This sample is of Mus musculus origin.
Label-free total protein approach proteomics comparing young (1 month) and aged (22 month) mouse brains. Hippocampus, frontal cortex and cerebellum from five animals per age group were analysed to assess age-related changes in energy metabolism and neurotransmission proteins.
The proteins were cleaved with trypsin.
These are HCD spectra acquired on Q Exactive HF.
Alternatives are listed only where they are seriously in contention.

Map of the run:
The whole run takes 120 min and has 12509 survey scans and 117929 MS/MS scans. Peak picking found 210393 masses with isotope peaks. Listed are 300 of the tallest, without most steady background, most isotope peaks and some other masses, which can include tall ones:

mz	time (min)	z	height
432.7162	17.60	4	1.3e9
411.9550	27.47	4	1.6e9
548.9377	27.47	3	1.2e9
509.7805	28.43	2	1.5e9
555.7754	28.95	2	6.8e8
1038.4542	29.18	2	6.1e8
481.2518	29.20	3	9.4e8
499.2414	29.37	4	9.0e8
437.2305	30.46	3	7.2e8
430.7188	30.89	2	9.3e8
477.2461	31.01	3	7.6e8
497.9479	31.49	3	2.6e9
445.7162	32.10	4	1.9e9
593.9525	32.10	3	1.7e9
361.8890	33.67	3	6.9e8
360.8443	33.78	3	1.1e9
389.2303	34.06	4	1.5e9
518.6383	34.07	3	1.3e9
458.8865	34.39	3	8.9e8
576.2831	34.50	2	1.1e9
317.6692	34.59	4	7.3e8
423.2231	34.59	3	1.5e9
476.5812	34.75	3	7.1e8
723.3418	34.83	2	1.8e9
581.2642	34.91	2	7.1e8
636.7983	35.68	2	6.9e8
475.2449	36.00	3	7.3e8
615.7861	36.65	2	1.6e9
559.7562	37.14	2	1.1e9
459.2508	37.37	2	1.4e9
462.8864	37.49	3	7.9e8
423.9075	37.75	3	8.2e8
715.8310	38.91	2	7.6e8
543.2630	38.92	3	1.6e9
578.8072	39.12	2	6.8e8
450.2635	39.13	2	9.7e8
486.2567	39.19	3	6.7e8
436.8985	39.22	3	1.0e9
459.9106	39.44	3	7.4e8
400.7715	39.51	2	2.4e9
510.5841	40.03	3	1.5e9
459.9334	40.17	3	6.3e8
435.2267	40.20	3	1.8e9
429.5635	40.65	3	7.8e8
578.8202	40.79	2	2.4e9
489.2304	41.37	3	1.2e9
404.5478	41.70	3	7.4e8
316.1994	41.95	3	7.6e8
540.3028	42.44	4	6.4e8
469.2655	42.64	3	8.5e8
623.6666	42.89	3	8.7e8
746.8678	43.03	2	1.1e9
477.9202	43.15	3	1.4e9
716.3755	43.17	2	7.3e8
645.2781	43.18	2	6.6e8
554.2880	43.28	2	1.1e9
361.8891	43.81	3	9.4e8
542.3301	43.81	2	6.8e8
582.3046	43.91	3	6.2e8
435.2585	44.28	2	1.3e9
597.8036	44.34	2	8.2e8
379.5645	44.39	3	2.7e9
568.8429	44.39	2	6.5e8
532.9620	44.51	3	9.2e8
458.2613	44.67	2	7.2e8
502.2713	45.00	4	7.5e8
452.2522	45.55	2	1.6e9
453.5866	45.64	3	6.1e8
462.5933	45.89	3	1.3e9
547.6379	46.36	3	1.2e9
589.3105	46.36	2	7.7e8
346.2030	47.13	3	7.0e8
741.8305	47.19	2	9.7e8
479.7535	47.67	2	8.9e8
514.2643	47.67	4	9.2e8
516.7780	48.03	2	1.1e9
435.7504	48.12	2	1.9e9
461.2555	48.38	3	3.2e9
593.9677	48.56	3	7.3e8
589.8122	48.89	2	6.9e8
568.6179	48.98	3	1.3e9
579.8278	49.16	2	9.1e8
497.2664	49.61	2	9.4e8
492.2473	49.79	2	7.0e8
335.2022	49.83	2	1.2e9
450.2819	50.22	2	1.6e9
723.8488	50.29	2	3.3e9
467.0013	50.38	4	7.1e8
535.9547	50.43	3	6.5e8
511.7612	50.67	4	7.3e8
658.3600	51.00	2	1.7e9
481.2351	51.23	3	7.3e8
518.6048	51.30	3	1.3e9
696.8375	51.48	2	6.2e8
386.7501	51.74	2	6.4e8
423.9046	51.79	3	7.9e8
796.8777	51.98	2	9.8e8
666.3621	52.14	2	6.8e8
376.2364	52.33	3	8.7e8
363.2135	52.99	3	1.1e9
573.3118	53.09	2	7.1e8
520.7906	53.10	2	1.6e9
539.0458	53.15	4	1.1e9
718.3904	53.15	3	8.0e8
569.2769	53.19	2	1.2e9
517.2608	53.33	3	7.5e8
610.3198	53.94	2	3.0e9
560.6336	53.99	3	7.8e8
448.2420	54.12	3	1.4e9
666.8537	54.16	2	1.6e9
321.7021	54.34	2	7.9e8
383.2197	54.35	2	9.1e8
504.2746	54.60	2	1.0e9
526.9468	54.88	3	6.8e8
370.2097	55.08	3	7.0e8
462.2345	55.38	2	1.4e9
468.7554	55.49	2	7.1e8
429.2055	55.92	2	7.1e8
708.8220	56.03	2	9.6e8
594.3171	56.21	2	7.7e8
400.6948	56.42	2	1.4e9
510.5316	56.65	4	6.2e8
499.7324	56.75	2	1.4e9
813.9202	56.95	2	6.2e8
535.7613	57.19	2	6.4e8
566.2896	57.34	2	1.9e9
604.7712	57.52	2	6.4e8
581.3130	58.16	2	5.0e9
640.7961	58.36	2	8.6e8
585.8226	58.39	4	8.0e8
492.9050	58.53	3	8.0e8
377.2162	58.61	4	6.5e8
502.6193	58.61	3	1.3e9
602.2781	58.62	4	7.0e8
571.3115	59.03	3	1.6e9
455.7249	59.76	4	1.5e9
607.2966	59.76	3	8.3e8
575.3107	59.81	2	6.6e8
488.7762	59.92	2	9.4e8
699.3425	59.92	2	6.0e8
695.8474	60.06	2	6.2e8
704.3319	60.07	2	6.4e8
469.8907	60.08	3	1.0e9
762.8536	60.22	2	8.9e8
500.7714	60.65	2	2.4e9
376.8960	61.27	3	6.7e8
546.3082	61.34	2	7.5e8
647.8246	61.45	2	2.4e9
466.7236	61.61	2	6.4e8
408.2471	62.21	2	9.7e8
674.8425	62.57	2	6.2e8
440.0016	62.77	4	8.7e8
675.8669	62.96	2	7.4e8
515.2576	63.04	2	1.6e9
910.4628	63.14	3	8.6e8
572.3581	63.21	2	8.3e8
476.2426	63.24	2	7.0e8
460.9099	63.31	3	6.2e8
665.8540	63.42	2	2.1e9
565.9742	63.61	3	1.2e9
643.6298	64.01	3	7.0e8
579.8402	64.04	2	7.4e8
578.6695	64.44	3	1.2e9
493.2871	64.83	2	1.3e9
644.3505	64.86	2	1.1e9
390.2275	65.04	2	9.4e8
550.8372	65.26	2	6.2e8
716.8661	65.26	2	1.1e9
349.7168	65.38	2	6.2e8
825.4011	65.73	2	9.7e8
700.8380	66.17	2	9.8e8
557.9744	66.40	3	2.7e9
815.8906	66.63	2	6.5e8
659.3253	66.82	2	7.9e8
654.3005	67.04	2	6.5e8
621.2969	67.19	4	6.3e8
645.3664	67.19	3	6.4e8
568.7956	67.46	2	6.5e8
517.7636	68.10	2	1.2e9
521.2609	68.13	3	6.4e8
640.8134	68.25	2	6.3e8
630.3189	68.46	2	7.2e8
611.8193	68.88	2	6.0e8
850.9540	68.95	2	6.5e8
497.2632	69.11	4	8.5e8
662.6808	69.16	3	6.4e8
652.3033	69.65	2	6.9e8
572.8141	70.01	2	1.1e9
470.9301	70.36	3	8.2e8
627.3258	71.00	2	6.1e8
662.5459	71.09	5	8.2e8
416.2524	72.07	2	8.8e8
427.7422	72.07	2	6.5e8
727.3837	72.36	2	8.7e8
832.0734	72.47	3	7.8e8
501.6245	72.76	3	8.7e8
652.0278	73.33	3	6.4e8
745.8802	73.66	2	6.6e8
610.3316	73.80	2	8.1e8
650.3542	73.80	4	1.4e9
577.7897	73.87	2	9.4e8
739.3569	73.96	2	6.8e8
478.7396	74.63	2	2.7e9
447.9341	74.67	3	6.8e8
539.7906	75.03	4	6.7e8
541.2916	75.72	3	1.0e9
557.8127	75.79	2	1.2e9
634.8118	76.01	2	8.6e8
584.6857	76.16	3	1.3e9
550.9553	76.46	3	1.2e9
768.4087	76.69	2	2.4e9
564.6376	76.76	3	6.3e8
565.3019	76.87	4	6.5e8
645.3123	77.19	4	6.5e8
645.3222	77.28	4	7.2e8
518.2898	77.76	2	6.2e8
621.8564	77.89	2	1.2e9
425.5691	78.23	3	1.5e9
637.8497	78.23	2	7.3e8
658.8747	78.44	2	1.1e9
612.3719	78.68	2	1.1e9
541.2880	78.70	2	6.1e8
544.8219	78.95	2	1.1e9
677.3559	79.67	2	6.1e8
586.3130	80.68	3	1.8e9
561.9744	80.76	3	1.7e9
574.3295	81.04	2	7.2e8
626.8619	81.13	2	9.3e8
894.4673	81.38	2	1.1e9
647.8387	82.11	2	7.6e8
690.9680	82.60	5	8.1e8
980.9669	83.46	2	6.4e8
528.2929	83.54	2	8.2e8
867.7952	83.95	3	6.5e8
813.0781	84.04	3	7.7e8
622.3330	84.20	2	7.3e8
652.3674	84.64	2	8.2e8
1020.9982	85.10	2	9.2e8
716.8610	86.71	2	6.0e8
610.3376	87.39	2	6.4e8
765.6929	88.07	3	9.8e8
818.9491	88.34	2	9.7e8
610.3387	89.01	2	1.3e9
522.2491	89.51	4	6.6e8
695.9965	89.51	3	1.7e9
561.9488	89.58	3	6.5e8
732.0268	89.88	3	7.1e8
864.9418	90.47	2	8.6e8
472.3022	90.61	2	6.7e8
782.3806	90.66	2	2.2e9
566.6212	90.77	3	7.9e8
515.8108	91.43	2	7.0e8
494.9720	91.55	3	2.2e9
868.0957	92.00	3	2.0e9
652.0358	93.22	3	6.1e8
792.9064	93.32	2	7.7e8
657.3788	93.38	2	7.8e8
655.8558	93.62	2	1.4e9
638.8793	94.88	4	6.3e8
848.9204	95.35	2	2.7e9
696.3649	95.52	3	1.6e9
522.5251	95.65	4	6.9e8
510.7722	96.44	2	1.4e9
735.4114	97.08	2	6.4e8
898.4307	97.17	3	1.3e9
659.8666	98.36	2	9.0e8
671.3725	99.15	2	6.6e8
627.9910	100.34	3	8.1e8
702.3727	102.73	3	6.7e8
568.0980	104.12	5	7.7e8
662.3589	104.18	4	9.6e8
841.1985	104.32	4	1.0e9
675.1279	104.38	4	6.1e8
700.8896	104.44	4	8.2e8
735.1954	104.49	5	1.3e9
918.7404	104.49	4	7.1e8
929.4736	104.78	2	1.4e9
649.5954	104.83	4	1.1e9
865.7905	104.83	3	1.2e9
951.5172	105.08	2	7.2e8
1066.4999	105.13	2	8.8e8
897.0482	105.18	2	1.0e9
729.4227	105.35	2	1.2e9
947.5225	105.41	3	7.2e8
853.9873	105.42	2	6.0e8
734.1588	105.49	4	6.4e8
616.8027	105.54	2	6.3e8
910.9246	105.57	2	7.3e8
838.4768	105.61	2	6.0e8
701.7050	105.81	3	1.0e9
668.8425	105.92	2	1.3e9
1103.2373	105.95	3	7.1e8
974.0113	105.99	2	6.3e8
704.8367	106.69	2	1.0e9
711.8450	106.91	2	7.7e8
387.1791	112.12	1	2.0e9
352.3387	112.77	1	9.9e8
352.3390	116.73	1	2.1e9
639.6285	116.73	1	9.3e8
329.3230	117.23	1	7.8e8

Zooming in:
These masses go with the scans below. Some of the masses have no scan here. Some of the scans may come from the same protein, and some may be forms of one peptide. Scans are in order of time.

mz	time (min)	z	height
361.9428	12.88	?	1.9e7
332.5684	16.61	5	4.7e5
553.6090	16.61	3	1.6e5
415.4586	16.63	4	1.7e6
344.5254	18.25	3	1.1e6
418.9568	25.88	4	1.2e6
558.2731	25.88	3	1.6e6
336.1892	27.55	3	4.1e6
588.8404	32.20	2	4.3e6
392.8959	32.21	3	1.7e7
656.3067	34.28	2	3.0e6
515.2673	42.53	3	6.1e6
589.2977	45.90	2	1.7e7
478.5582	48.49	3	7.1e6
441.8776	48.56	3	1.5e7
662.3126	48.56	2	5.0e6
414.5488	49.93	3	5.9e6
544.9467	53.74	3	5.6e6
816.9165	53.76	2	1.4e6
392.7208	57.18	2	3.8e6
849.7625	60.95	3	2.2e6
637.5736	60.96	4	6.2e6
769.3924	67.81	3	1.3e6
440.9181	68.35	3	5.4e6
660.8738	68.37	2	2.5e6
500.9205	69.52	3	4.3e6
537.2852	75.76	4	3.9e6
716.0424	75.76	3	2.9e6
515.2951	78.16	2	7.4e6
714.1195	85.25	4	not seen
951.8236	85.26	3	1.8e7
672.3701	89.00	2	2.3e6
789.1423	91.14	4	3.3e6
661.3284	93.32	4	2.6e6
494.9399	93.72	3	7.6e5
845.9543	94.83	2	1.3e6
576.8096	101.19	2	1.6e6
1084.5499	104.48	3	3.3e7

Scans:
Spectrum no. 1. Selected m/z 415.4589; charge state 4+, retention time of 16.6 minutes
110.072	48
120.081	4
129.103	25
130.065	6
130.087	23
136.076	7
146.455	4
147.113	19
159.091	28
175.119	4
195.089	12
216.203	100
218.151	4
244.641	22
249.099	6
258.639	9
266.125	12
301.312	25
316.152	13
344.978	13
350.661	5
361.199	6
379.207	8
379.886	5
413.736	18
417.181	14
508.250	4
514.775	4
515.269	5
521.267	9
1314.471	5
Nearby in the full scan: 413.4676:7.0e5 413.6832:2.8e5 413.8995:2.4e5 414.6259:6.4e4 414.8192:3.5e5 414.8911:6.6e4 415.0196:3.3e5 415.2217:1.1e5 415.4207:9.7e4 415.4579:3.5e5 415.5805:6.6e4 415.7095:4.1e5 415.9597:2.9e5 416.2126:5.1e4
ID: HQIHDSDVRHTWK
How sure: 0.99
Other candidates: none
Source protein: Plexin-A1 (Plxna1, P70206)
Fragment annotation: [(110.072, "immonium H"), (129.103, "y1-H2O+"), (130.087, "y1-NH3+"), (147.113, "y1+"), (159.091, "immonium W"), (249.099, "b2-NH3+"), (258.639, "b4++"), (266.125, "b2+"), (316.152, "b5++"), (350.661, "b6-H2O++"), (361.199, "b3-H2O+"), (379.207, "b3+"), (413.736, "y6++"), (417.181, "b7++"), (514.775, "y8++")]

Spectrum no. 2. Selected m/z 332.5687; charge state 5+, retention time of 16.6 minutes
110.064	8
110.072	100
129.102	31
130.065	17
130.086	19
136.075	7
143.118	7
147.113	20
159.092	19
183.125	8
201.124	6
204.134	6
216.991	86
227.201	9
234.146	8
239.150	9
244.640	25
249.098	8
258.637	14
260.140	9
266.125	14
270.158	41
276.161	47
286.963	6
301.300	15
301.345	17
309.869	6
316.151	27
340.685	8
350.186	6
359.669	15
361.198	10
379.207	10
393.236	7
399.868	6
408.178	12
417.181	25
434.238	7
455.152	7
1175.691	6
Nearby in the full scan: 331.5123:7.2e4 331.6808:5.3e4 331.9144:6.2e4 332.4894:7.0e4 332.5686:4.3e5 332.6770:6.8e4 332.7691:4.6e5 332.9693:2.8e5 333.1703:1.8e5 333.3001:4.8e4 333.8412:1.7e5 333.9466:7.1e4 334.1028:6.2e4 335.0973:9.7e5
Same neutral mass as scan 1, at another charge and at about the same time. Shared peaks include that scan's b2+, b3+, b4++, b5++, b7++ and y1+.
ID: HQIHDSDVRHTWK
How sure: 0.99
Other candidates: none
Source protein: Plexin-A1 (Plxna1, P70206)
Fragment annotation: [(110.072, "immonium H"), (129.102, "y1-H2O+"), (130.086, "y1-NH3+"), (147.113, "y1+"), (159.092, "immonium W"), (249.098, "b2-NH3+"), (258.637, "b4++"), (266.125, "b2+"), (276.161, "y6+++"), (316.151, "b5++"), (359.669, "b6++"), (361.198, "b3-H2O+"), (379.207, "b3+"), (393.236, "internal VRH"), (408.178, "b7-H2O++"), (417.181, "b7++"), (434.238, "y3+"), (455.152, "internal HDSD")]

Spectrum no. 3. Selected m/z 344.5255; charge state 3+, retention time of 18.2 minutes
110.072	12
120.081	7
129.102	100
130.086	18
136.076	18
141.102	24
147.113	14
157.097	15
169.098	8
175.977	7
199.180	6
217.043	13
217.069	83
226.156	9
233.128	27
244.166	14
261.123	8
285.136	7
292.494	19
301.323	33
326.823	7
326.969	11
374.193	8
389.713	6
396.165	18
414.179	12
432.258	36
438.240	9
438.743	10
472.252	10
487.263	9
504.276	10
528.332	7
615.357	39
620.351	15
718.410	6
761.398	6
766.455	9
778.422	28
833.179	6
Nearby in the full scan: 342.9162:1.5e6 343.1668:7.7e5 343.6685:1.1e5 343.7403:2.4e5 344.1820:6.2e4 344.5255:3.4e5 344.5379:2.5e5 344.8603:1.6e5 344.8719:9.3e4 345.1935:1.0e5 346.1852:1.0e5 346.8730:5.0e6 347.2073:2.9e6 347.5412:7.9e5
ID: GVPYSQRPK
How sure: 0.99
Other candidates: none
Source protein: Plexin-A1 (Plxna1, P70206)
Fragment annotation: [(129.102, "a2+"), (130.086, "y1-NH3+"), (136.076, "immonium Y"), (147.113, "y1+"), (157.097, "b2+"), (226.156, "a3+"), (233.128, "internal PY-CO"), (244.166, "y2+"), (261.123, "internal PY"), (292.494, "y7+++"), (389.713, "y6++"), (438.240, "y7++"), (528.332, "y4+"), (615.357, "y5+"), (761.398, "y6-NH3+"), (778.422, "y6+")]

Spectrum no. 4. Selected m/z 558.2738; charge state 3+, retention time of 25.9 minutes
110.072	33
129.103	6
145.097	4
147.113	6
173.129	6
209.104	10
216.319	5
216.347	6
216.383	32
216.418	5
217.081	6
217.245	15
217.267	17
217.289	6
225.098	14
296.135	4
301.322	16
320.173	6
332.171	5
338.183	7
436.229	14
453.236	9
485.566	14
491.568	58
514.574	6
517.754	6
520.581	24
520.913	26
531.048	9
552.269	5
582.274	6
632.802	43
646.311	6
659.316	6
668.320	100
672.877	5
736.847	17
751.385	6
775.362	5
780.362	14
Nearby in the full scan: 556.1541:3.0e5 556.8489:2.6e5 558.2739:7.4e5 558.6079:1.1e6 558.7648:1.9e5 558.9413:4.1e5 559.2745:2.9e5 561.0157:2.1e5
ID: ISHATEELETCRQR
How sure: 0.99
Other candidates: none
Source protein: Melanoma inhibitory activity protein 2 (Mia2, Q91ZV0)
Fragment annotation: [(110.072, "immonium H"), (173.129, "a2+"), (209.104, "internal HA"), (225.098, "internal SH"), (296.135, "internal SHA"), (320.173, "b3-H2O+"), (332.171, "y5++"), (338.183, "b3+"), (453.236, "y7++"), (491.568, "y12+++"), (517.754, "y8++"), (520.581, "y13+++"), (520.913, "y13+++ iso1"), (552.269, "p-H2O+++"), (582.274, "y9++"), (632.802, "y10++"), (646.311, "y5-NH3+"), (659.316, "y11-H2O++"), (668.320, "y11++"), (736.847, "y12++"), (775.362, "y6-NH3+"), (780.362, "y13++")]

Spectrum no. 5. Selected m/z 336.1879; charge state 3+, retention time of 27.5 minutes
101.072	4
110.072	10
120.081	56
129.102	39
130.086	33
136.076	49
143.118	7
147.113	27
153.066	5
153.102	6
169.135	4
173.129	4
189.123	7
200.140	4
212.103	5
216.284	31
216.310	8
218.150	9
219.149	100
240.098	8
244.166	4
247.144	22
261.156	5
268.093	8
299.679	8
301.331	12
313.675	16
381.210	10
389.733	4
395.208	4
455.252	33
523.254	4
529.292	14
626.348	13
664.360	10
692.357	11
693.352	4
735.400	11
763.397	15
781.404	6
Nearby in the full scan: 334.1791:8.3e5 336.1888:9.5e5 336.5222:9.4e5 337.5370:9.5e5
ID: PMRIQYAK
How sure: 0.99
Other candidates: none
Source protein: U1 small nuclear ribonucleoprotein A (Snrpa, Q62189) (or a close relative)
Fragment annotation: [(101.072, "immonium Q"), (129.102, "y1-H2O+"), (130.086, "y1-NH3+"), (136.076, "immonium Y"), (147.113, "y1+"), (200.140, "y2-H2O+"), (218.150, "y2+"), (313.675, "b5++"), (381.210, "y3+"), (389.733, "y6++"), (395.208, "b6++"), (455.252, "y7++"), (529.292, "internal MRIQ"), (626.348, "b5+")]

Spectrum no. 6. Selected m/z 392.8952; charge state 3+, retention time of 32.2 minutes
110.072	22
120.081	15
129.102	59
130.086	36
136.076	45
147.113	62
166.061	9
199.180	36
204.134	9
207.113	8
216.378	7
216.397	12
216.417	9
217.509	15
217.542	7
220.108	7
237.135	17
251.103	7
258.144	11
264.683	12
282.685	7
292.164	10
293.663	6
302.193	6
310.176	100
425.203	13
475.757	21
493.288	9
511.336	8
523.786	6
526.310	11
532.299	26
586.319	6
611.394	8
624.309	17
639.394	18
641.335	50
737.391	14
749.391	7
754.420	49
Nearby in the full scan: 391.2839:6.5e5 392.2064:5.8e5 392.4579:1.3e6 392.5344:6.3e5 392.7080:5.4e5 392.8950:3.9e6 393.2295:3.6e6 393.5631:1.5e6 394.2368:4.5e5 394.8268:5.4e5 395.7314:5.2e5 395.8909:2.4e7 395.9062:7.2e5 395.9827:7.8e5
ID: LIRQQIDYK
How sure: 0.99
Other candidates: none
Source protein: Plexin-A1 (Plxna1, P70206) (or a close relative)
Fragment annotation: [(129.102, "y1-H2O+"), (130.086, "y1-NH3+"), (136.076, "immonium Y"), (147.113, "y1+"), (199.180, "a2+"), (292.164, "y2-H2O+"), (310.176, "y2+"), (425.203, "y3+"), (475.757, "y7++"), (511.336, "b4+"), (523.786, "y8-NH3++"), (526.310, "internal IRQQ"), (532.299, "y8++"), (639.394, "b5+")]

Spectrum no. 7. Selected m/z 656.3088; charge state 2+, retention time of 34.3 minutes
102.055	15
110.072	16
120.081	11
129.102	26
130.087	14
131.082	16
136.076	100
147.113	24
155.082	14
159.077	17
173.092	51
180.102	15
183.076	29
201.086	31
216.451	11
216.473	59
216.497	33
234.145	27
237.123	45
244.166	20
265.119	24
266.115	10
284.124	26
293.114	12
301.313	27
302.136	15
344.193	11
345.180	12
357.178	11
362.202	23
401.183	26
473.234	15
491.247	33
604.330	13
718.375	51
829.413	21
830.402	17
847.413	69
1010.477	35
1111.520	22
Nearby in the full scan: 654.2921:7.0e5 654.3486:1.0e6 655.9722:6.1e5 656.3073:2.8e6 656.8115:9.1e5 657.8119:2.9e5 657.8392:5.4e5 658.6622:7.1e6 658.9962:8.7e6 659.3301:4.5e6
ID: EATYENLEQSK
How sure: 0.99
Other candidates: none
Source protein: Melanoma inhibitory activity protein 2 (Mia2, Q91ZV0)
Fragment annotation: [(102.055, "a1+"), (129.102, "y1-H2O+"), (130.087, "y1-NH3+"), (136.076, "immonium Y"), (147.113, "y1+"), (173.092, "a2+"), (183.076, "b2-H2O+"), (201.086, "b2+"), (234.145, "y2+"), (237.123, "internal TY-CO"), (265.119, "internal TY"), (284.124, "b3-H2O+"), (293.114, "internal YE"), (302.136, "b3+"), (344.193, "y3-H2O+"), (345.180, "y3-NH3+"), (357.178, "internal ENL"), (362.202, "y3+"), (473.234, "y4-H2O+"), (491.247, "y4+"), (604.330, "y5+"), (718.375, "y6+"), (829.413, "y7-H2O+"), (847.413, "y7+"), (1010.477, "y8+"), (1111.520, "y9+")]

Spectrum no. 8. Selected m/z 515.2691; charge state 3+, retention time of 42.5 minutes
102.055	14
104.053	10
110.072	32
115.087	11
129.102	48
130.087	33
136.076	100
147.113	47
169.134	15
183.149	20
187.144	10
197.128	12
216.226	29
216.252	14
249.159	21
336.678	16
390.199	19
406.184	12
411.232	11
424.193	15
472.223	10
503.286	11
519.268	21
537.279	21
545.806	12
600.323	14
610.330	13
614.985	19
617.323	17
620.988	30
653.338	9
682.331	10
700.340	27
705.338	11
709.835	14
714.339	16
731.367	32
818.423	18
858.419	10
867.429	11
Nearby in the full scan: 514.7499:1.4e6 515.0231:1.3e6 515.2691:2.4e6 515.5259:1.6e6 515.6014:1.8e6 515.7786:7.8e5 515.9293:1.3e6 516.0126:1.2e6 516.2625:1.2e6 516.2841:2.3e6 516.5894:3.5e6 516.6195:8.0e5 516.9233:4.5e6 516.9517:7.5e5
ID: ANHTIYINNLNEK
How sure: 0.99
Other candidates: none
Source protein: U1 small nuclear ribonucleoprotein A (Snrpa, Q62189)
Fragment annotation: [(102.055, "immonium E"), (110.072, "immonium H"), (129.102, "y1-H2O+"), (130.087, "y1-NH3+"), (136.076, "immonium Y"), (147.113, "y1+"), (390.199, "y3+"), (406.184, "b4-H2O+"), (424.193, "b4+"), (503.286, "y4+"), (519.268, "b5-H2O+"), (537.279, "b5+"), (617.323, "y5+"), (682.331, "b6-H2O+"), (700.340, "b6+"), (714.339, "y6-NH3+"), (731.367, "y6+")]

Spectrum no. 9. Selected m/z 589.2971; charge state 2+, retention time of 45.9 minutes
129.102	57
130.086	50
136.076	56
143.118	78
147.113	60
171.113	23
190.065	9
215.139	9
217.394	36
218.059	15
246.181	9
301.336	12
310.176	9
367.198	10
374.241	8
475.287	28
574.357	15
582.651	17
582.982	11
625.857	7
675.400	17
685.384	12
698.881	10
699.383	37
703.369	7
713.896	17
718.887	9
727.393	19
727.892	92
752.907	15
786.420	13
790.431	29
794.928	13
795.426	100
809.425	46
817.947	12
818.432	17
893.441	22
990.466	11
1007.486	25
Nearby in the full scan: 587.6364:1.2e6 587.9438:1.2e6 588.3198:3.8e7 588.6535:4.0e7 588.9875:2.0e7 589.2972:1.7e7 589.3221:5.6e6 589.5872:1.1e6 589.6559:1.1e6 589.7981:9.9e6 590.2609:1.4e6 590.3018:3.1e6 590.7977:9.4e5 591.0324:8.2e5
ID: GLNCDTVTQVK
How sure: 0.99
Other candidates: none
Source protein: Plexin-A1 (Plxna1, P70206)
Fragment annotation: [(129.102, "y1-H2O+"), (130.086, "y1-NH3+"), (143.118, "a2+"), (147.113, "y1+"), (171.113, "b2+"), (246.181, "y2+"), (374.241, "y3+"), (475.287, "y4+"), (574.357, "y5+"), (675.400, "y6+"), (790.431, "y7+"), (893.441, "y8+"), (990.466, "y9-NH3+"), (1007.486, "y9+")]

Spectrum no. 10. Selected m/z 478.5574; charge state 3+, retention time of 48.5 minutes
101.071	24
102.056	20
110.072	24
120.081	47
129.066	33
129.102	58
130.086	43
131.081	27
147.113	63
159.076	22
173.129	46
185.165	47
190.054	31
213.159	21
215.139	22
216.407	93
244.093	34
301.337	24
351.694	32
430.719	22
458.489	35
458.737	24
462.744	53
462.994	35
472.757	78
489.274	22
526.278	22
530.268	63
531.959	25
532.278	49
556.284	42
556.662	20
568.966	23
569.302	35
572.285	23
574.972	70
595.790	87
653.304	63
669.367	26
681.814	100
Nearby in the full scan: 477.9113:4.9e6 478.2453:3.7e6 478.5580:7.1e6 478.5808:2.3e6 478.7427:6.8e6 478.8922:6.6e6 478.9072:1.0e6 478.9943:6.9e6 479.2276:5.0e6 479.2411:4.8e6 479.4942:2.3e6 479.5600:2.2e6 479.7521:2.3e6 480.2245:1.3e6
ID: AGDMDLEWRQGR
How sure: 0.99
Other candidates: none
Source protein: Plexin-A1 (Plxna1, P70206)
Fragment annotation: [(101.071, "a2+"), (102.056, "immonium E"), (129.066, "b2+"), (244.093, "b3+"), (351.694, "y5++"), (472.757, "y7++"), (530.268, "y8++"), (595.790, "y9++"), (653.304, "y10++"), (681.814, "y11++")]

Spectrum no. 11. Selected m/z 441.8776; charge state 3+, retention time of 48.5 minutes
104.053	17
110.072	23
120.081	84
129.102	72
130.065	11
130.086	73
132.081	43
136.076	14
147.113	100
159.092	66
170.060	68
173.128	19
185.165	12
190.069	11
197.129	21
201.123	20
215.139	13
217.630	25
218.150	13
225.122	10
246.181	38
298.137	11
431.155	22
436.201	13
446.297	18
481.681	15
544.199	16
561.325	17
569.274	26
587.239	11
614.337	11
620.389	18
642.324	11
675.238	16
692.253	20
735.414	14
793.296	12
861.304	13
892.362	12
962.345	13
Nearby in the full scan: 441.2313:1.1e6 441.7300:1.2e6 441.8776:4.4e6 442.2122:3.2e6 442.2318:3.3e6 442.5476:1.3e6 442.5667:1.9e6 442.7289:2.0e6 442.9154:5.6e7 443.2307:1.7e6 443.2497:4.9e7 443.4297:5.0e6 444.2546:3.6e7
ID: WDRCMADTVVK
How sure: 0.99
Other candidates: none
Source protein: MICOS complex subunit Mic10 (Micos10, Q7TNS2)
Fragment annotation: [(104.053, "immonium M"), (129.102, "y1-H2O+"), (130.086, "y1-NH3+"), (147.113, "y1+"), (159.092, "immonium W"), (173.128, "y3++"), (201.123, "internal TV"), (215.139, "y4-NH3++"), (246.181, "y2+"), (431.155, "b7-NH3++"), (436.201, "p-NH3+++"), (446.297, "y4+"), (481.681, "b8-NH3++"), (544.199, "b4-NH3+"), (561.325, "y5+"), (569.274, "y10++"), (675.238, "b5-NH3+"), (861.304, "b7-NH3+"), (962.345, "b8-NH3+")]

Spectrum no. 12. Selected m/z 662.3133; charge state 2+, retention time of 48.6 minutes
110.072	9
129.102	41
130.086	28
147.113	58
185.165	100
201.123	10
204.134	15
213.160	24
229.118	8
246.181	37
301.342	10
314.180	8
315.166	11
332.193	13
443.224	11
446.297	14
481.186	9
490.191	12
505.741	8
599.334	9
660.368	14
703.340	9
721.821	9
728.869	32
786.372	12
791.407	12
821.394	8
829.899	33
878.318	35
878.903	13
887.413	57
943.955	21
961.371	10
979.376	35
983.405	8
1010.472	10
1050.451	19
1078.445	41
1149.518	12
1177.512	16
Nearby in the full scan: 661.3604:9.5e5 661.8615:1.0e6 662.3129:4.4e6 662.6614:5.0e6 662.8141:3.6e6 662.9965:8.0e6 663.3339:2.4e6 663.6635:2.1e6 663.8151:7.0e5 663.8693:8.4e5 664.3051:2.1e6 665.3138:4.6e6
Same neutral mass as scan 11, at another charge and at about the same time. Recurring here: scan 11's y1+, y2+ and y4+.
ID: WDRCMADTVVK
How sure: 0.90
Other candidates: none
Source protein: MICOS complex subunit Mic10 (Micos10, Q7TNS2)
Fragment annotation: [(129.102, "y1-H2O+"), (130.086, "y1-NH3+"), (147.113, "y1+"), (246.181, "y2+"), (446.297, "y4+"), (481.186, "b8-H2O++"), (490.191, "b8++"), (961.371, "b8-H2O+"), (979.376, "b8+"), (1050.451, "a9+"), (1078.445, "b9+"), (1149.518, "a10+"), (1177.512, "b10+")]

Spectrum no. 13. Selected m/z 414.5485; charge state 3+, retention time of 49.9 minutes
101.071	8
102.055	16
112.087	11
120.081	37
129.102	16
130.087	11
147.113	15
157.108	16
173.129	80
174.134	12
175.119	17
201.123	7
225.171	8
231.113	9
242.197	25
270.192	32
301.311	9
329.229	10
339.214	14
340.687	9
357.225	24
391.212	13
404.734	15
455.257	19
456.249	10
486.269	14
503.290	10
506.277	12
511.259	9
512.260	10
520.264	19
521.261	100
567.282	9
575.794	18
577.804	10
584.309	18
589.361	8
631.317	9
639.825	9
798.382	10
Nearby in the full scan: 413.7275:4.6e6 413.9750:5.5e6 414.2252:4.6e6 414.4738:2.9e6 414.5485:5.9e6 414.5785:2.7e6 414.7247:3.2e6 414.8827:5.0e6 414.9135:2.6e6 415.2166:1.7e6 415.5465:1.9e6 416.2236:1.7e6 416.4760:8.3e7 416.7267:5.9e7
ID: SLSRYESMLR
How sure: 0.99
Other candidates: none
Source protein: Plexin-A1 (Plxna1, P70206)
Fragment annotation: [(102.055, "immonium E"), (112.087, "immonium R-NH3"), (157.108, "y1-H2O+"), (173.129, "a2+"), (174.134, "a2+ iso1"), (175.119, "y1+"), (201.123, "b2+"), (270.192, "y2-H2O+"), (339.214, "internal LSR-H2O"), (357.225, "internal LSR"), (506.277, "y4+"), (512.260, "y8-H2O++"), (521.261, "y8++"), (577.804, "y9++"), (798.382, "y6+")]

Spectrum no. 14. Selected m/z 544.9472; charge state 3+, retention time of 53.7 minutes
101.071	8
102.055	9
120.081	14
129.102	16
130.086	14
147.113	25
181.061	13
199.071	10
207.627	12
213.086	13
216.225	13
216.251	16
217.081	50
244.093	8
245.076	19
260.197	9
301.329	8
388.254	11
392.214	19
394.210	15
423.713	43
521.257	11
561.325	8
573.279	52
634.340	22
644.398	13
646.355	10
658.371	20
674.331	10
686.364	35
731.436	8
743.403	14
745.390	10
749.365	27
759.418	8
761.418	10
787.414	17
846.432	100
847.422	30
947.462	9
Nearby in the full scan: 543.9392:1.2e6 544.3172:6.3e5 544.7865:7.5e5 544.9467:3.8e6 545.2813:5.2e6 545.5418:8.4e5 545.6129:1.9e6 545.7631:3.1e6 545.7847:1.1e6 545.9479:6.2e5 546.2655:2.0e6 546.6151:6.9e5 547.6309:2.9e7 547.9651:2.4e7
ID: SRTPMITPDLESGTK
How sure: 0.99
Other candidates: none
Source protein: Plexin-A1 (Plxna1, P70206)
Fragment annotation: [(102.055, "immonium E"), (129.102, "y1-H2O+"), (130.086, "y1-NH3+"), (147.113, "y1+"), (199.071, "internal ES-H2O"), (213.086, "internal PD"), (217.081, "internal ES"), (392.214, "y4+"), (394.210, "b7++"), (423.713, "y8++"), (521.257, "y5+"), (573.279, "b5+"), (634.340, "y6+"), (658.371, "a6+"), (686.364, "b6+"), (749.365, "y7+"), (759.418, "a7+"), (787.414, "b7+"), (947.462, "y9+")]

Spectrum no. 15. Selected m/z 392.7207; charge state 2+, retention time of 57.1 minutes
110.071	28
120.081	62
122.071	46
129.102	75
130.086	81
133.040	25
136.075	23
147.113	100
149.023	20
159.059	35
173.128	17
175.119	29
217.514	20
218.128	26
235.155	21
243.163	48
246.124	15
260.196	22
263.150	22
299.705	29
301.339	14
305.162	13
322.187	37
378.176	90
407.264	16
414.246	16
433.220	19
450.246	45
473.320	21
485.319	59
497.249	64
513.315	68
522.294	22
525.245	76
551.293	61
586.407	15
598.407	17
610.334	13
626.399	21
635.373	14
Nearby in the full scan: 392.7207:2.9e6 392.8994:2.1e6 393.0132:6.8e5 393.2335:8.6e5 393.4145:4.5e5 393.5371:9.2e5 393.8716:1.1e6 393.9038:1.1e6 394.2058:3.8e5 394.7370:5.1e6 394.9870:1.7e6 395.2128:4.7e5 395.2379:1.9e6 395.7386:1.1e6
ID: no reliable match

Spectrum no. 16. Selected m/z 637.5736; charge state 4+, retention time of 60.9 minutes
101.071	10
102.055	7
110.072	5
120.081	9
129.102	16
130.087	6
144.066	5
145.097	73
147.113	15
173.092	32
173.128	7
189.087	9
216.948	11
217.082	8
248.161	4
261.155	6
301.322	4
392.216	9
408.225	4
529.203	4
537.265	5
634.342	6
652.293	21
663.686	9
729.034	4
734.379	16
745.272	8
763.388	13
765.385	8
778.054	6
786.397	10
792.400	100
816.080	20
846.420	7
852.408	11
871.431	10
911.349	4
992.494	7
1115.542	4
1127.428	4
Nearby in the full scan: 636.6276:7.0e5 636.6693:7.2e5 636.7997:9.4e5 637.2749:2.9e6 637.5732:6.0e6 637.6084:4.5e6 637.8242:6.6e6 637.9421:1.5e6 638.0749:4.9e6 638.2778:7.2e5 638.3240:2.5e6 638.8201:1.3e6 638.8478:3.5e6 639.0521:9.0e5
Against scan 14, this peptide measures about 914.45 Da heavier. The peaks in common include that scan's y1+, y4+ and y6+.
ID: TASSPDSLRSRTPMITPDLESGTK
How sure: 0.90
Other candidates: none
Source protein: Plexin-A1 (Plxna1, P70206)
Fragment annotation: [(102.055, "immonium E"), (129.102, "y1-H2O+"), (130.087, "y1-NH3+"), (145.097, "a2+"), (147.113, "y1+"), (173.092, "b2+"), (248.161, "y2+"), (392.216, "y4+"), (634.342, "y6+"), (663.686, "y18+++"), (734.379, "y20+++"), (763.388, "y21+++"), (792.400, "y22+++"), (816.080, "y23+++"), (846.420, "y8+")]
Probable second peptide in the scan: DTFEHDPSESIDEFNK/3 at m/z 637.28, with b2+ 217.082, y2+ 261.155, y3+ 408.225, y4+ 537.265, y5+ 652.293, y7+ 852.408

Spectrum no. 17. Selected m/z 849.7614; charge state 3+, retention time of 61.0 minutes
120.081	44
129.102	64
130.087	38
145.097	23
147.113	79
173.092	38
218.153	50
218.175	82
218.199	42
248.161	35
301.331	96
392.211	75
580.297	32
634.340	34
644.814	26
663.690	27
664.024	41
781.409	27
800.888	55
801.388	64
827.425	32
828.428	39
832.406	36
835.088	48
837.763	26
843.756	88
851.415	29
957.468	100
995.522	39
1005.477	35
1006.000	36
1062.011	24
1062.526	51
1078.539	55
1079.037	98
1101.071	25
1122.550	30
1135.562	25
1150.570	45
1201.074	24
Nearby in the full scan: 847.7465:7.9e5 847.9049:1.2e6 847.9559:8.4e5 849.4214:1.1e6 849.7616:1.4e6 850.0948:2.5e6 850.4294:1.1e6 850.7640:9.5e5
The same neutral mass as scan 16, in a different charge state and at about the same time. The peaks in common include that scan's b2+, y1+, y2+, y4+ and y6+.
ID: TASSPDSLRSRTPMITPDLESGTK
How sure: 0.90
Other candidates: none
Source protein: Plexin-A1 (Plxna1, P70206)
Fragment annotation: [(129.102, "y1-H2O+"), (130.087, "y1-NH3+"), (145.097, "a2+"), (147.113, "y1+"), (173.092, "b2+"), (248.161, "y2+"), (392.211, "y4+"), (634.340, "y6+"), (644.814, "y12++"), (843.756, "p-H2O+++"), (957.468, "b18++"), (1078.539, "b20++"), (1079.037, "b20++ iso1"), (1101.071, "y20++"), (1135.562, "y21-H2O++"), (1150.570, "b22++"), (1201.074, "b23++")]

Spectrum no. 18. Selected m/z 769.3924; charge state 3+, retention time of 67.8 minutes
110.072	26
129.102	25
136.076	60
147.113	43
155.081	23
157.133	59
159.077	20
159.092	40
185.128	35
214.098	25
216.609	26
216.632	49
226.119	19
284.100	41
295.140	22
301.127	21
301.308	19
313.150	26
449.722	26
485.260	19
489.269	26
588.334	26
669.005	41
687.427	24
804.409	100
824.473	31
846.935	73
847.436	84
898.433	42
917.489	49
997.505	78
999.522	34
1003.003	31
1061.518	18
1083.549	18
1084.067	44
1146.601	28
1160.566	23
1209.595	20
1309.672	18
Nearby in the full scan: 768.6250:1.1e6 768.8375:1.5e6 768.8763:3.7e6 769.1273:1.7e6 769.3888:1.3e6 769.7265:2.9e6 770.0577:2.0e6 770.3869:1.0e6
ID: ALEGERNQVYTQLSEVDQVK
How sure: 0.90
Other candidates: none
Source protein: Melanoma inhibitory activity protein 2 (Mia2, Q91ZV0)
Fragment annotation: [(129.102, "y1-H2O+"), (136.076, "immonium Y"), (147.113, "y1+"), (157.133, "a2+"), (185.128, "b2+"), (449.722, "b8++"), (489.269, "y4+"), (588.334, "y5+"), (804.409, "y7+"), (898.433, "b8+"), (917.489, "y8+"), (997.505, "b9+"), (1061.518, "y18++"), (1146.601, "y10+"), (1160.566, "b10+"), (1309.672, "y11+")]

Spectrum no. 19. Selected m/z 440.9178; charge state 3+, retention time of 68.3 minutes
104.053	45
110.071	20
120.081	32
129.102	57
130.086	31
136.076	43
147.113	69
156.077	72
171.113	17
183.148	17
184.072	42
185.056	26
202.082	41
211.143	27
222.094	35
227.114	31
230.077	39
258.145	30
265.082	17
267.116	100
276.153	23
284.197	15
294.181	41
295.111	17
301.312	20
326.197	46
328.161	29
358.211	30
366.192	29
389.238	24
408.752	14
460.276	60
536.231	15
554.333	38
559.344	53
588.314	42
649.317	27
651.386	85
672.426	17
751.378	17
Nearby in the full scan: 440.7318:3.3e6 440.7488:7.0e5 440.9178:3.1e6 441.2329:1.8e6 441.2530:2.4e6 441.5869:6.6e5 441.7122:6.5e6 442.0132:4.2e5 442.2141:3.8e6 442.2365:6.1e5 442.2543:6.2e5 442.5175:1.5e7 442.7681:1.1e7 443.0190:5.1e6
ID: YKDEILVALEK
How sure: 0.99
Other candidates: none
Source protein: Plexin-A1 (Plxna1, P70206)
Fragment annotation: [(129.102, "y1-H2O+"), (130.086, "y1-NH3+"), (136.076, "immonium Y"), (147.113, "y1+"), (258.145, "y2-H2O+"), (276.153, "y2+"), (284.197, "internal LVA"), (389.238, "y3+"), (460.276, "y4+"), (536.231, "b4+"), (559.344, "y5+"), (649.317, "b5+"), (672.426, "y6+")]

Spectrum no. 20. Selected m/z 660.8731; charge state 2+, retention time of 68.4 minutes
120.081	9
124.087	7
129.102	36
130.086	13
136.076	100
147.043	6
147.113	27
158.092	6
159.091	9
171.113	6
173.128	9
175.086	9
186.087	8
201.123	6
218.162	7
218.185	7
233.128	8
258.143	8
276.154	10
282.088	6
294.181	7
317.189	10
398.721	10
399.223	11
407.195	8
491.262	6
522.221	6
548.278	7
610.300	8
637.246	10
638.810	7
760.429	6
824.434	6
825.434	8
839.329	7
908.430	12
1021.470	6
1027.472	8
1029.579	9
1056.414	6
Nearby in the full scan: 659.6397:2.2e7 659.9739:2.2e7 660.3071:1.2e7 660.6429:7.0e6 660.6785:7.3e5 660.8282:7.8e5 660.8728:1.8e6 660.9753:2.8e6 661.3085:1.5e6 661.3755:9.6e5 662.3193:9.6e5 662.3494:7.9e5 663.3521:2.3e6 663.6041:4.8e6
ID: YKDEILVALEK
How sure: 0.90
Other candidates: none
Source protein: Plexin-A1 (Plxna1, P70206)
Fragment annotation: [(129.102, "y1-H2O+"), (130.086, "y1-NH3+"), (136.076, "immonium Y"), (147.113, "y1+"), (258.143, "y2-H2O+"), (276.154, "y2+"), (407.195, "b3+"), (1029.579, "y9+")]

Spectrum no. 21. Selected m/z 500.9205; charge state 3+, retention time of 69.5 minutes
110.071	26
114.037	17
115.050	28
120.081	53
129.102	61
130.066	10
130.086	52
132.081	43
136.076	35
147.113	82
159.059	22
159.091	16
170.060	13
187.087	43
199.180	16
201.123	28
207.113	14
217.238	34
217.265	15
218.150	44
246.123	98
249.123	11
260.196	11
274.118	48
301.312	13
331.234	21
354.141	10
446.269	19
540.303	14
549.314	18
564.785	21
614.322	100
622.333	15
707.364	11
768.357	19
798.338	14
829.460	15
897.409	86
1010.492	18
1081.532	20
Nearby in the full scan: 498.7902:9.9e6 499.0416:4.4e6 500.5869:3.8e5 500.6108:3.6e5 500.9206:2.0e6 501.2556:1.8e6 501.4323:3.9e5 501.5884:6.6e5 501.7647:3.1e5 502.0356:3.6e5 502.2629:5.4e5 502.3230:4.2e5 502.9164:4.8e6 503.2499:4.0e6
ID: SWVERYYADIAK
How sure: 0.99
Other candidates: none
Source protein: Plexin-A1 (Plxna1, P70206)
Fragment annotation: [(129.102, "y1-H2O+"), (130.086, "y1-NH3+"), (136.076, "immonium Y"), (147.113, "y1+"), (159.091, "immonium W"), (201.123, "y2-NH3+"), (218.150, "y2+"), (246.123, "a2+"), (274.118, "b2+"), (331.234, "y3+"), (564.785, "y9++"), (614.322, "y10++"), (707.364, "y11++")]

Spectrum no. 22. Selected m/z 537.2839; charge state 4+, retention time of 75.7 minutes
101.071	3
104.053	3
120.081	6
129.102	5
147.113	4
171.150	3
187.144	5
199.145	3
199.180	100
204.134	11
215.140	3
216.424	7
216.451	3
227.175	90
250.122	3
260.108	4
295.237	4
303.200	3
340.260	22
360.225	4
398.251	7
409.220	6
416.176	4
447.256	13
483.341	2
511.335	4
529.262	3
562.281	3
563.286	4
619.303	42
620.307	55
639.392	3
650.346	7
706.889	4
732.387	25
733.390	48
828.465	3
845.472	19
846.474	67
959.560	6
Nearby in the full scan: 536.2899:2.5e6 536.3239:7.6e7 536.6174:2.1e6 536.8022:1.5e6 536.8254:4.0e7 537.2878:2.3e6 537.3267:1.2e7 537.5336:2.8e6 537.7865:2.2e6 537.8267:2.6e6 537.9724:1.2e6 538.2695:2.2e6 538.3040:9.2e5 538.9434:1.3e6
ID: RLQLQMDNLESRVALECK
How sure: 0.90
Other candidates: none
Source protein: Plexin-A1 (Plxna1, P70206) (or a close relative)
Fragment annotation: [(101.071, "immonium Q"), (104.053, "immonium M"), (129.102, "y1-H2O+"), (147.113, "y1+"), (250.122, "y2+"), (398.251, "b3+"), (483.341, "a4+"), (511.335, "b4+"), (563.286, "y5+"), (639.392, "b5+")]

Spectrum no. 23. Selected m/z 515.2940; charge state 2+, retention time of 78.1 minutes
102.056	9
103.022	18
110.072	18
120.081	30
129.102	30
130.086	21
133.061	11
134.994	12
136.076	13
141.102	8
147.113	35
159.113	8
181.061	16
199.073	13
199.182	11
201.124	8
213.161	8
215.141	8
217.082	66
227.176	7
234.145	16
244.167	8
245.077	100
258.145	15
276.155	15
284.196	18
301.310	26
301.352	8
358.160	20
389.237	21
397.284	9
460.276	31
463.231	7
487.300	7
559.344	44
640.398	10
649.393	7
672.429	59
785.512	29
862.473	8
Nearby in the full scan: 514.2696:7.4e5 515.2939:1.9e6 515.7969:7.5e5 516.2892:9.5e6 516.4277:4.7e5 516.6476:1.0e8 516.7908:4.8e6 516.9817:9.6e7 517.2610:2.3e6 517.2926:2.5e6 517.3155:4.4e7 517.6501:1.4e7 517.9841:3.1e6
Against scan 19, this peptide measures about 291.16 Da lighter. Shared peaks include that scan's y1+, y2+, y3+, y4+, y5+ and y6+. Shifted by that mass: that scan's b4+ to 245.077 (b2+ here), b5+ to 358.160 (b3+ here).
ID: DEILVALEK
How sure: 0.99
Other candidates: none
Source protein: Plexin-A1 (Plxna1, P70206)
Fragment annotation: [(102.056, "immonium E"), (129.102, "y1-H2O+"), (130.086, "y1-NH3+"), (147.113, "y1+"), (199.182, "internal IL-CO"), (213.161, "internal LV"), (217.082, "a2+"), (227.176, "internal IL"), (245.077, "b2+"), (258.145, "y2-H2O+"), (276.155, "y2+"), (284.196, "internal LVA"), (358.160, "b3+"), (389.237, "y3+"), (460.276, "y4+"), (559.344, "y5+"), (672.429, "y6+"), (785.512, "y7+")]

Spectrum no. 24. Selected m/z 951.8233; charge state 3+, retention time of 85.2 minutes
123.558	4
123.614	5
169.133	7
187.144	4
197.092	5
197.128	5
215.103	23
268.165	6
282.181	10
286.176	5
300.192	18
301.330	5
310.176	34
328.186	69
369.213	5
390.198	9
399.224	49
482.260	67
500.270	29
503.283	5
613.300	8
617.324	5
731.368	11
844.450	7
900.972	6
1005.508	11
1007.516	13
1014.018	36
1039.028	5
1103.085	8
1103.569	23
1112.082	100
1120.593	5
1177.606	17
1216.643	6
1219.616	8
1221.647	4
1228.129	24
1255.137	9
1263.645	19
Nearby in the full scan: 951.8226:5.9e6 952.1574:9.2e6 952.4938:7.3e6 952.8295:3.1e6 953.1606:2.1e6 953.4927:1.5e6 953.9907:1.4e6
Relative to scan 8, this peptide measures about 1309.66 Da heavier. Shared peaks include scan 8's y3+, y4+, y5+ and y6+.
ID: [Acetyl]-ATIATMPVPETRANHTIYINNLNEK
How sure: 0.99
Other candidates: none
Source protein: U1 small nuclear ribonucleoprotein A (Snrpa, Q62189)
Fragment annotation: [(169.133, "internal PV-CO"), (197.092, "b2-H2O+"), (197.128, "internal PV"), (215.103, "b2+"), (268.165, "internal TIA-H2O"), (286.176, "internal TIA"), (300.192, "a3+"), (310.176, "b3-H2O+"), (328.186, "b3+"), (390.198, "y3+"), (399.224, "b4+"), (482.260, "b5-H2O+"), (500.270, "b5+"), (503.283, "y4+"), (613.300, "b6-H2O+"), (617.324, "y5+"), (731.368, "y6+"), (844.450, "y7+"), (900.972, "y15++"), (1005.508, "b18++"), (1007.516, "y8+"), (1014.018, "y17++"), (1103.569, "y9-NH3+"), (1112.082, "y19++"), (1120.593, "y9+"), (1177.606, "y20++"), (1219.616, "y21-NH3++"), (1221.647, "y10+"), (1228.129, "y21++"), (1255.137, "y22-NH3++"), (1263.645, "y22++")]

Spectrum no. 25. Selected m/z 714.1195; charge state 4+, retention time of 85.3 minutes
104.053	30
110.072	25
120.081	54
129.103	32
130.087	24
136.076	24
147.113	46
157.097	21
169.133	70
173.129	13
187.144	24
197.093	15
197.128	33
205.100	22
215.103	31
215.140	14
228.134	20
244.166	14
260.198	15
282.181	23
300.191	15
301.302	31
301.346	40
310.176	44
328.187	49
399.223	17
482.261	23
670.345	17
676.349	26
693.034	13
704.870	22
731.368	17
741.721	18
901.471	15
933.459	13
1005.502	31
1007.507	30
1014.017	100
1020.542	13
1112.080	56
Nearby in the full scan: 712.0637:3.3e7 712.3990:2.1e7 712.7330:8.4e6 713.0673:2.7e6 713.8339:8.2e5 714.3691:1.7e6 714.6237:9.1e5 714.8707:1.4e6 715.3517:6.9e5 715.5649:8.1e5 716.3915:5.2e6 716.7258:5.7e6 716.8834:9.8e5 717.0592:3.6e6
Same neutral mass as scan 24, in a different charge state and at about the same time. The peaks in common include that scan's b2+, b3+, b4+, b18++, y6+, y8+, y17++ and y19++.
ID: [Acetyl]-ATIATMPVPETRANHTIYINNLNEK
How sure: 0.90
Other candidates: none
Source protein: U1 small nuclear ribonucleoprotein A (Snrpa, Q62189)
Fragment annotation: [(104.053, "immonium M"), (110.072, "immonium H"), (129.103, "y1-H2O+"), (130.087, "y1-NH3+"), (136.076, "immonium Y"), (147.113, "y1+"), (169.133, "internal PV-CO"), (187.144, "internal TI-CO"), (197.093, "b2-H2O+"), (197.128, "internal PV"), (215.103, "b2+"), (215.140, "internal TI"), (228.134, "internal IN"), (300.191, "a3+"), (310.176, "b3-H2O+"), (328.187, "b3+"), (399.223, "b4+"), (482.261, "b5-H2O+"), (676.349, "y17+++"), (731.368, "y6+"), (741.721, "y19+++"), (1005.502, "b18++"), (1007.507, "y8+"), (1014.017, "y17++"), (1112.080, "y19++")]

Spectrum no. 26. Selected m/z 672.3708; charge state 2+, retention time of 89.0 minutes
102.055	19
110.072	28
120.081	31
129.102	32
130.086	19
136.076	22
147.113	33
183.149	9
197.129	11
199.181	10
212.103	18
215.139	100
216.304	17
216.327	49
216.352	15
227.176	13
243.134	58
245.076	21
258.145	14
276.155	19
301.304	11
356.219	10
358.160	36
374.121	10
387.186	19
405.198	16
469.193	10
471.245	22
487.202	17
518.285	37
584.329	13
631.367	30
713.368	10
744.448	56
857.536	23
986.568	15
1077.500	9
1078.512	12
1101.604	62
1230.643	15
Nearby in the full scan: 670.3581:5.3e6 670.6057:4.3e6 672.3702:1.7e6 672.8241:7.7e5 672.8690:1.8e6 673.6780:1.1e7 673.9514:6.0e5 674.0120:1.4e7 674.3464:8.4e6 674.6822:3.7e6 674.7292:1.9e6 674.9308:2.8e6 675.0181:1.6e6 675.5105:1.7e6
ID: LEDEILLLEEK
How sure: 0.99
Other candidates: none
Source protein: Melanoma inhibitory activity protein 2 (Mia2, Q91ZV0)
Fragment annotation: [(102.055, "immonium E"), (129.102, "y1-H2O+"), (130.086, "y1-NH3+"), (147.113, "y1+"), (199.181, "internal IL-CO"), (215.139, "a2+"), (227.176, "internal IL"), (243.134, "b2+"), (245.076, "internal ED"), (258.145, "y2-H2O+"), (276.155, "y2+"), (356.219, "internal EIL"), (358.160, "b3+"), (374.121, "internal EDE"), (387.186, "y3-H2O+"), (405.198, "y3+"), (469.193, "b4-H2O+"), (471.245, "internal DEIL"), (487.202, "b4+"), (518.285, "y4+"), (631.367, "y5+"), (713.368, "b6+"), (744.448, "y6+"), (857.536, "y7+"), (986.568, "y8+"), (1101.604, "y9+"), (1230.643, "y10+")]

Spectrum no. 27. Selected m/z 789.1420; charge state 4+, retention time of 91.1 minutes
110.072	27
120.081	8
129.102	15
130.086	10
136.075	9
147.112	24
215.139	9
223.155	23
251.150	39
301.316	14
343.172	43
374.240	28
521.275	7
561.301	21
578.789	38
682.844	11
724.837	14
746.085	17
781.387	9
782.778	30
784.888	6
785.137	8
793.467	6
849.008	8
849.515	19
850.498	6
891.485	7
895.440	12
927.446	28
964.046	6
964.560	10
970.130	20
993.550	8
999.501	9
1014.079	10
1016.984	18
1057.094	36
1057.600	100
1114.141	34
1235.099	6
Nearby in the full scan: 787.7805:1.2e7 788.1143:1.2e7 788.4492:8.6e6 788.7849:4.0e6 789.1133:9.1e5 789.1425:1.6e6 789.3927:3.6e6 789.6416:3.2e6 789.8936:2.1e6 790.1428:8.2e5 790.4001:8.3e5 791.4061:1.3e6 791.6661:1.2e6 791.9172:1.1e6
ID: no peptide assigned

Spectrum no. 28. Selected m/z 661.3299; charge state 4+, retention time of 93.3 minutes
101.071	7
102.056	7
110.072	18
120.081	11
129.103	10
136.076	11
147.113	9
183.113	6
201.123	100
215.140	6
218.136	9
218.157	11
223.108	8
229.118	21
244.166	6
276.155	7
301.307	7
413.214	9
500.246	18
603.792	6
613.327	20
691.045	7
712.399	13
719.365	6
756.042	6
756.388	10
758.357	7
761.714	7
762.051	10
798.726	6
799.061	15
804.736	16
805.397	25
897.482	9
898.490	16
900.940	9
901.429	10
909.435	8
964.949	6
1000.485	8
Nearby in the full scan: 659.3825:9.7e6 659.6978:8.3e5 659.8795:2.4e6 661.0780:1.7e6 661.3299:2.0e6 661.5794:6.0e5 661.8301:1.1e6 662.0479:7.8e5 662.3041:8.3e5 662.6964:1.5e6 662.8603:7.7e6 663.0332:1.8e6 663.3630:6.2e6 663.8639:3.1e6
ID: DLEEELERTIHSYQGQVISHEK at M+2
How sure: 0.90
Other candidates: none
Source protein: Melanoma inhibitory activity protein 2 (Mia2, Q91ZV0)
Fragment annotation: [(101.071, "immonium Q"), (102.056, "immonium E"), (110.072, "immonium H"), (129.103, "y1-H2O+"), (136.076, "immonium Y"), (147.113, "y1+"), (201.123, "a2+"), (215.140, "internal TI"), (229.118, "b2+"), (276.155, "y2+"), (413.214, "y3+"), (500.246, "y4+"), (613.327, "y5+"), (712.399, "y6+"), (761.714, "y19+++"), (762.051, "y19+++ iso1"), (804.736, "y20+++"), (805.397, "y14-NH3++"), (897.482, "y8+"), (898.490, "y8+ iso1"), (964.949, "b16++")]

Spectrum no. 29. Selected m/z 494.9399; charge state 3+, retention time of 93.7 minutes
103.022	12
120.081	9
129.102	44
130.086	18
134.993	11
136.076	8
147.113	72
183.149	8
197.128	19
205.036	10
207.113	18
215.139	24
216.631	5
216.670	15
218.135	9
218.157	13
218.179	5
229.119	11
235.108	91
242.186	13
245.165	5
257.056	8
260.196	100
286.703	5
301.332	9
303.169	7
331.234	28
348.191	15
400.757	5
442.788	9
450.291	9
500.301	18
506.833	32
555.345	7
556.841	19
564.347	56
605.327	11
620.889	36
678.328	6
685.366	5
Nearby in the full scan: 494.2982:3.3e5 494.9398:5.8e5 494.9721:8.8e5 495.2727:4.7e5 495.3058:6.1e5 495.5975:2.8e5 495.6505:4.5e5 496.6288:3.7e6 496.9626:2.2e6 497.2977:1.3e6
ID: no confident match

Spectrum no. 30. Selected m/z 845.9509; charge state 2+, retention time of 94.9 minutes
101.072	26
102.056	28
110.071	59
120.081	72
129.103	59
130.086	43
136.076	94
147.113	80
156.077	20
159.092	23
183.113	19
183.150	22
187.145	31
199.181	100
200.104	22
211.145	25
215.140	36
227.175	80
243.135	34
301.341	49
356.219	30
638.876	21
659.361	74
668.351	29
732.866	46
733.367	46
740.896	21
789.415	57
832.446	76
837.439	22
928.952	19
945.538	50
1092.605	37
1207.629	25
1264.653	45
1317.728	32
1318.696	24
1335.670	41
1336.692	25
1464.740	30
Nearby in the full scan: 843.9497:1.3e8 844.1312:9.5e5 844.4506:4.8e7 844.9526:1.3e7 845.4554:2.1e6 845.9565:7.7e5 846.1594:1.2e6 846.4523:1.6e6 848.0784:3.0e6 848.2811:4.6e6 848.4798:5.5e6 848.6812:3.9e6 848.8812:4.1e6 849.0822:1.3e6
ID: LLEAGDFICQALNRK
How sure: 0.99
Other candidates: none
Source protein: Hydroxymethylglutaryl-CoA lyase, mitochondrial (Hmgcl, P38060)
Fragment annotation: [(101.072, "immonium Q"), (102.056, "immonium E"), (120.081, "immonium F"), (129.103, "y1-H2O+"), (130.086, "y1-NH3+"), (147.113, "y1+"), (199.181, "a2+"), (200.104, "internal QA"), (215.140, "internal LE-CO"), (227.175, "b2+"), (243.135, "internal LE"), (356.219, "b3+"), (668.351, "y12++"), (732.866, "y13++"), (733.367, "y13++ iso1"), (789.415, "y14++"), (832.446, "y7+"), (837.439, "p-NH3++"), (945.538, "y8+"), (1092.605, "y9+"), (1207.629, "y10+"), (1264.653, "y11+"), (1335.670, "y12+"), (1464.740, "y13+")]

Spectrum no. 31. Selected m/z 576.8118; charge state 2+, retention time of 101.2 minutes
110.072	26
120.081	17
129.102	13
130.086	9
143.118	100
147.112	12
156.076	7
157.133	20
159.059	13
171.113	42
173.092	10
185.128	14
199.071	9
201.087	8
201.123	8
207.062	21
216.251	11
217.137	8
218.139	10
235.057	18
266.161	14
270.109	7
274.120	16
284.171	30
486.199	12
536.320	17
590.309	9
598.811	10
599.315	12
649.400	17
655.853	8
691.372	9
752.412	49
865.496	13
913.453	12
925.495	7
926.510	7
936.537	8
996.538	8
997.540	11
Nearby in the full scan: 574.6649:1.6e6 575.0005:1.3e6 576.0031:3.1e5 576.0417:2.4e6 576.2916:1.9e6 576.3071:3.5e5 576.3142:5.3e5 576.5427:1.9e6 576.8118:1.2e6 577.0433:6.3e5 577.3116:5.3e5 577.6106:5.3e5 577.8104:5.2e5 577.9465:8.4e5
ID: ESALCLFTLR
How sure: 0.90
Other candidates: none
Source protein: Plexin-A1 (Plxna1, P70206)
Fragment annotation: [(120.081, "immonium F"), (199.071, "b2-H2O+"), (270.109, "b3-H2O+"), (486.199, "b5-H2O+"), (536.320, "y4+"), (649.400, "y5+"), (752.412, "y6+"), (865.496, "y7+"), (936.537, "y8+")]

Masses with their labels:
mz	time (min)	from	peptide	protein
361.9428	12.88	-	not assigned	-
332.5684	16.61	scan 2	HQIHDSDVRHTWK	Plxna1
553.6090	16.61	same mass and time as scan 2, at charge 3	HQIHDSDVRHTWK	Plxna1
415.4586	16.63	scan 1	HQIHDSDVRHTWK	Plxna1
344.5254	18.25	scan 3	GVPYSQRPK	Plxna1
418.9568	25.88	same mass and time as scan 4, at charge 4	ISHATEELETCRQR	Mia2
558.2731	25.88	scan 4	ISHATEELETCRQR	Mia2
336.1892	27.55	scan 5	PMRIQYAK	Snrpa (or a close relative)
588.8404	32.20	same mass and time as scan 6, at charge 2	LIRQQIDYK	Plxna1 (or a close relative)
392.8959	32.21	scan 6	LIRQQIDYK	Plxna1 (or a close relative)
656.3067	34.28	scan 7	EATYENLEQSK	Mia2
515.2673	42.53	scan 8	ANHTIYINNLNEK	Snrpa
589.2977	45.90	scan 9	GLNCDTVTQVK	Plxna1
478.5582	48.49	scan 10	AGDMDLEWRQGR	Plxna1
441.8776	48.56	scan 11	WDRCMADTVVK	Micos10
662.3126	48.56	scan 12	WDRCMADTVVK	Micos10
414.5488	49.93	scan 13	SLSRYESMLR	Plxna1
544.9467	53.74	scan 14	SRTPMITPDLESGTK	Plxna1
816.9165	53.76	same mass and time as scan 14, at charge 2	SRTPMITPDLESGTK	Plxna1
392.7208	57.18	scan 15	not assigned	-
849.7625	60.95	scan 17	TASSPDSLRSRTPMITPDLESGTK	Plxna1
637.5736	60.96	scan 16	TASSPDSLRSRTPMITPDLESGTK	Plxna1
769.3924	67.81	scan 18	ALEGERNQVYTQLSEVDQVK	Mia2
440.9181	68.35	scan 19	YKDEILVALEK	Plxna1
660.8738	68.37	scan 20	YKDEILVALEK	Plxna1
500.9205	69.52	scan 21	SWVERYYADIAK	Plxna1
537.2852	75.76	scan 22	RLQLQMDNLESRVALECK	Plxna1 (or a close relative)
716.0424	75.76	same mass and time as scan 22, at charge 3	RLQLQMDNLESRVALECK	Plxna1 (or a close relative)
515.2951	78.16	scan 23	DEILVALEK	Plxna1
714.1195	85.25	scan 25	[Acetyl]-ATIATMPVPETRANHTIYINNLNEK	Snrpa
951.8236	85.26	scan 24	[Acetyl]-ATIATMPVPETRANHTIYINNLNEK	Snrpa
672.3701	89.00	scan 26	LEDEILLLEEK	Mia2
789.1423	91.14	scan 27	not assigned	-
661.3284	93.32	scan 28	DLEEELERTIHSYQGQVISHEK at M+2	Mia2
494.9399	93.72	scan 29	not assigned	-
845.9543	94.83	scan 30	LLEAGDFICQALNRK	Hmgcl
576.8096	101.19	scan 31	ESALCLFTLR	Plxna1
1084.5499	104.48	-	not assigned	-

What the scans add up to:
- Scans 1, 2, 3, 6, 9, 10, 13, 14, 16, 17, 19, 20, 21, 22, 23 and 31: 13 peptides of Plexin-A1 (Plxna1, P70206). These scans cover residues 352-361, 1278-1295, 1491-1499, 1520-1530, 1540-1560, 1617-1650, 1727-1739, 1809-1820 and 1860-1870 of its 1894 residues. 2 of the peptides could also come from a close relative.
- Scans 4, 7, 18, 26 and 28: 5 peptides of Melanoma inhibitory activity protein 2 (Mia2, Q91ZV0). These scans cover residues 725-735, 738-748, 923-942, 1016-1029 and 1032-1053 of its 1396 residues.
- Scans 5, 8, 24 and 25: 3 peptides of U1 small nuclear ribonucleoprotein A (Snrpa, Q62189). These scans cover residues 2-26 and 87-94 of its 287 residues. 1 of the peptides could also come from a close relative.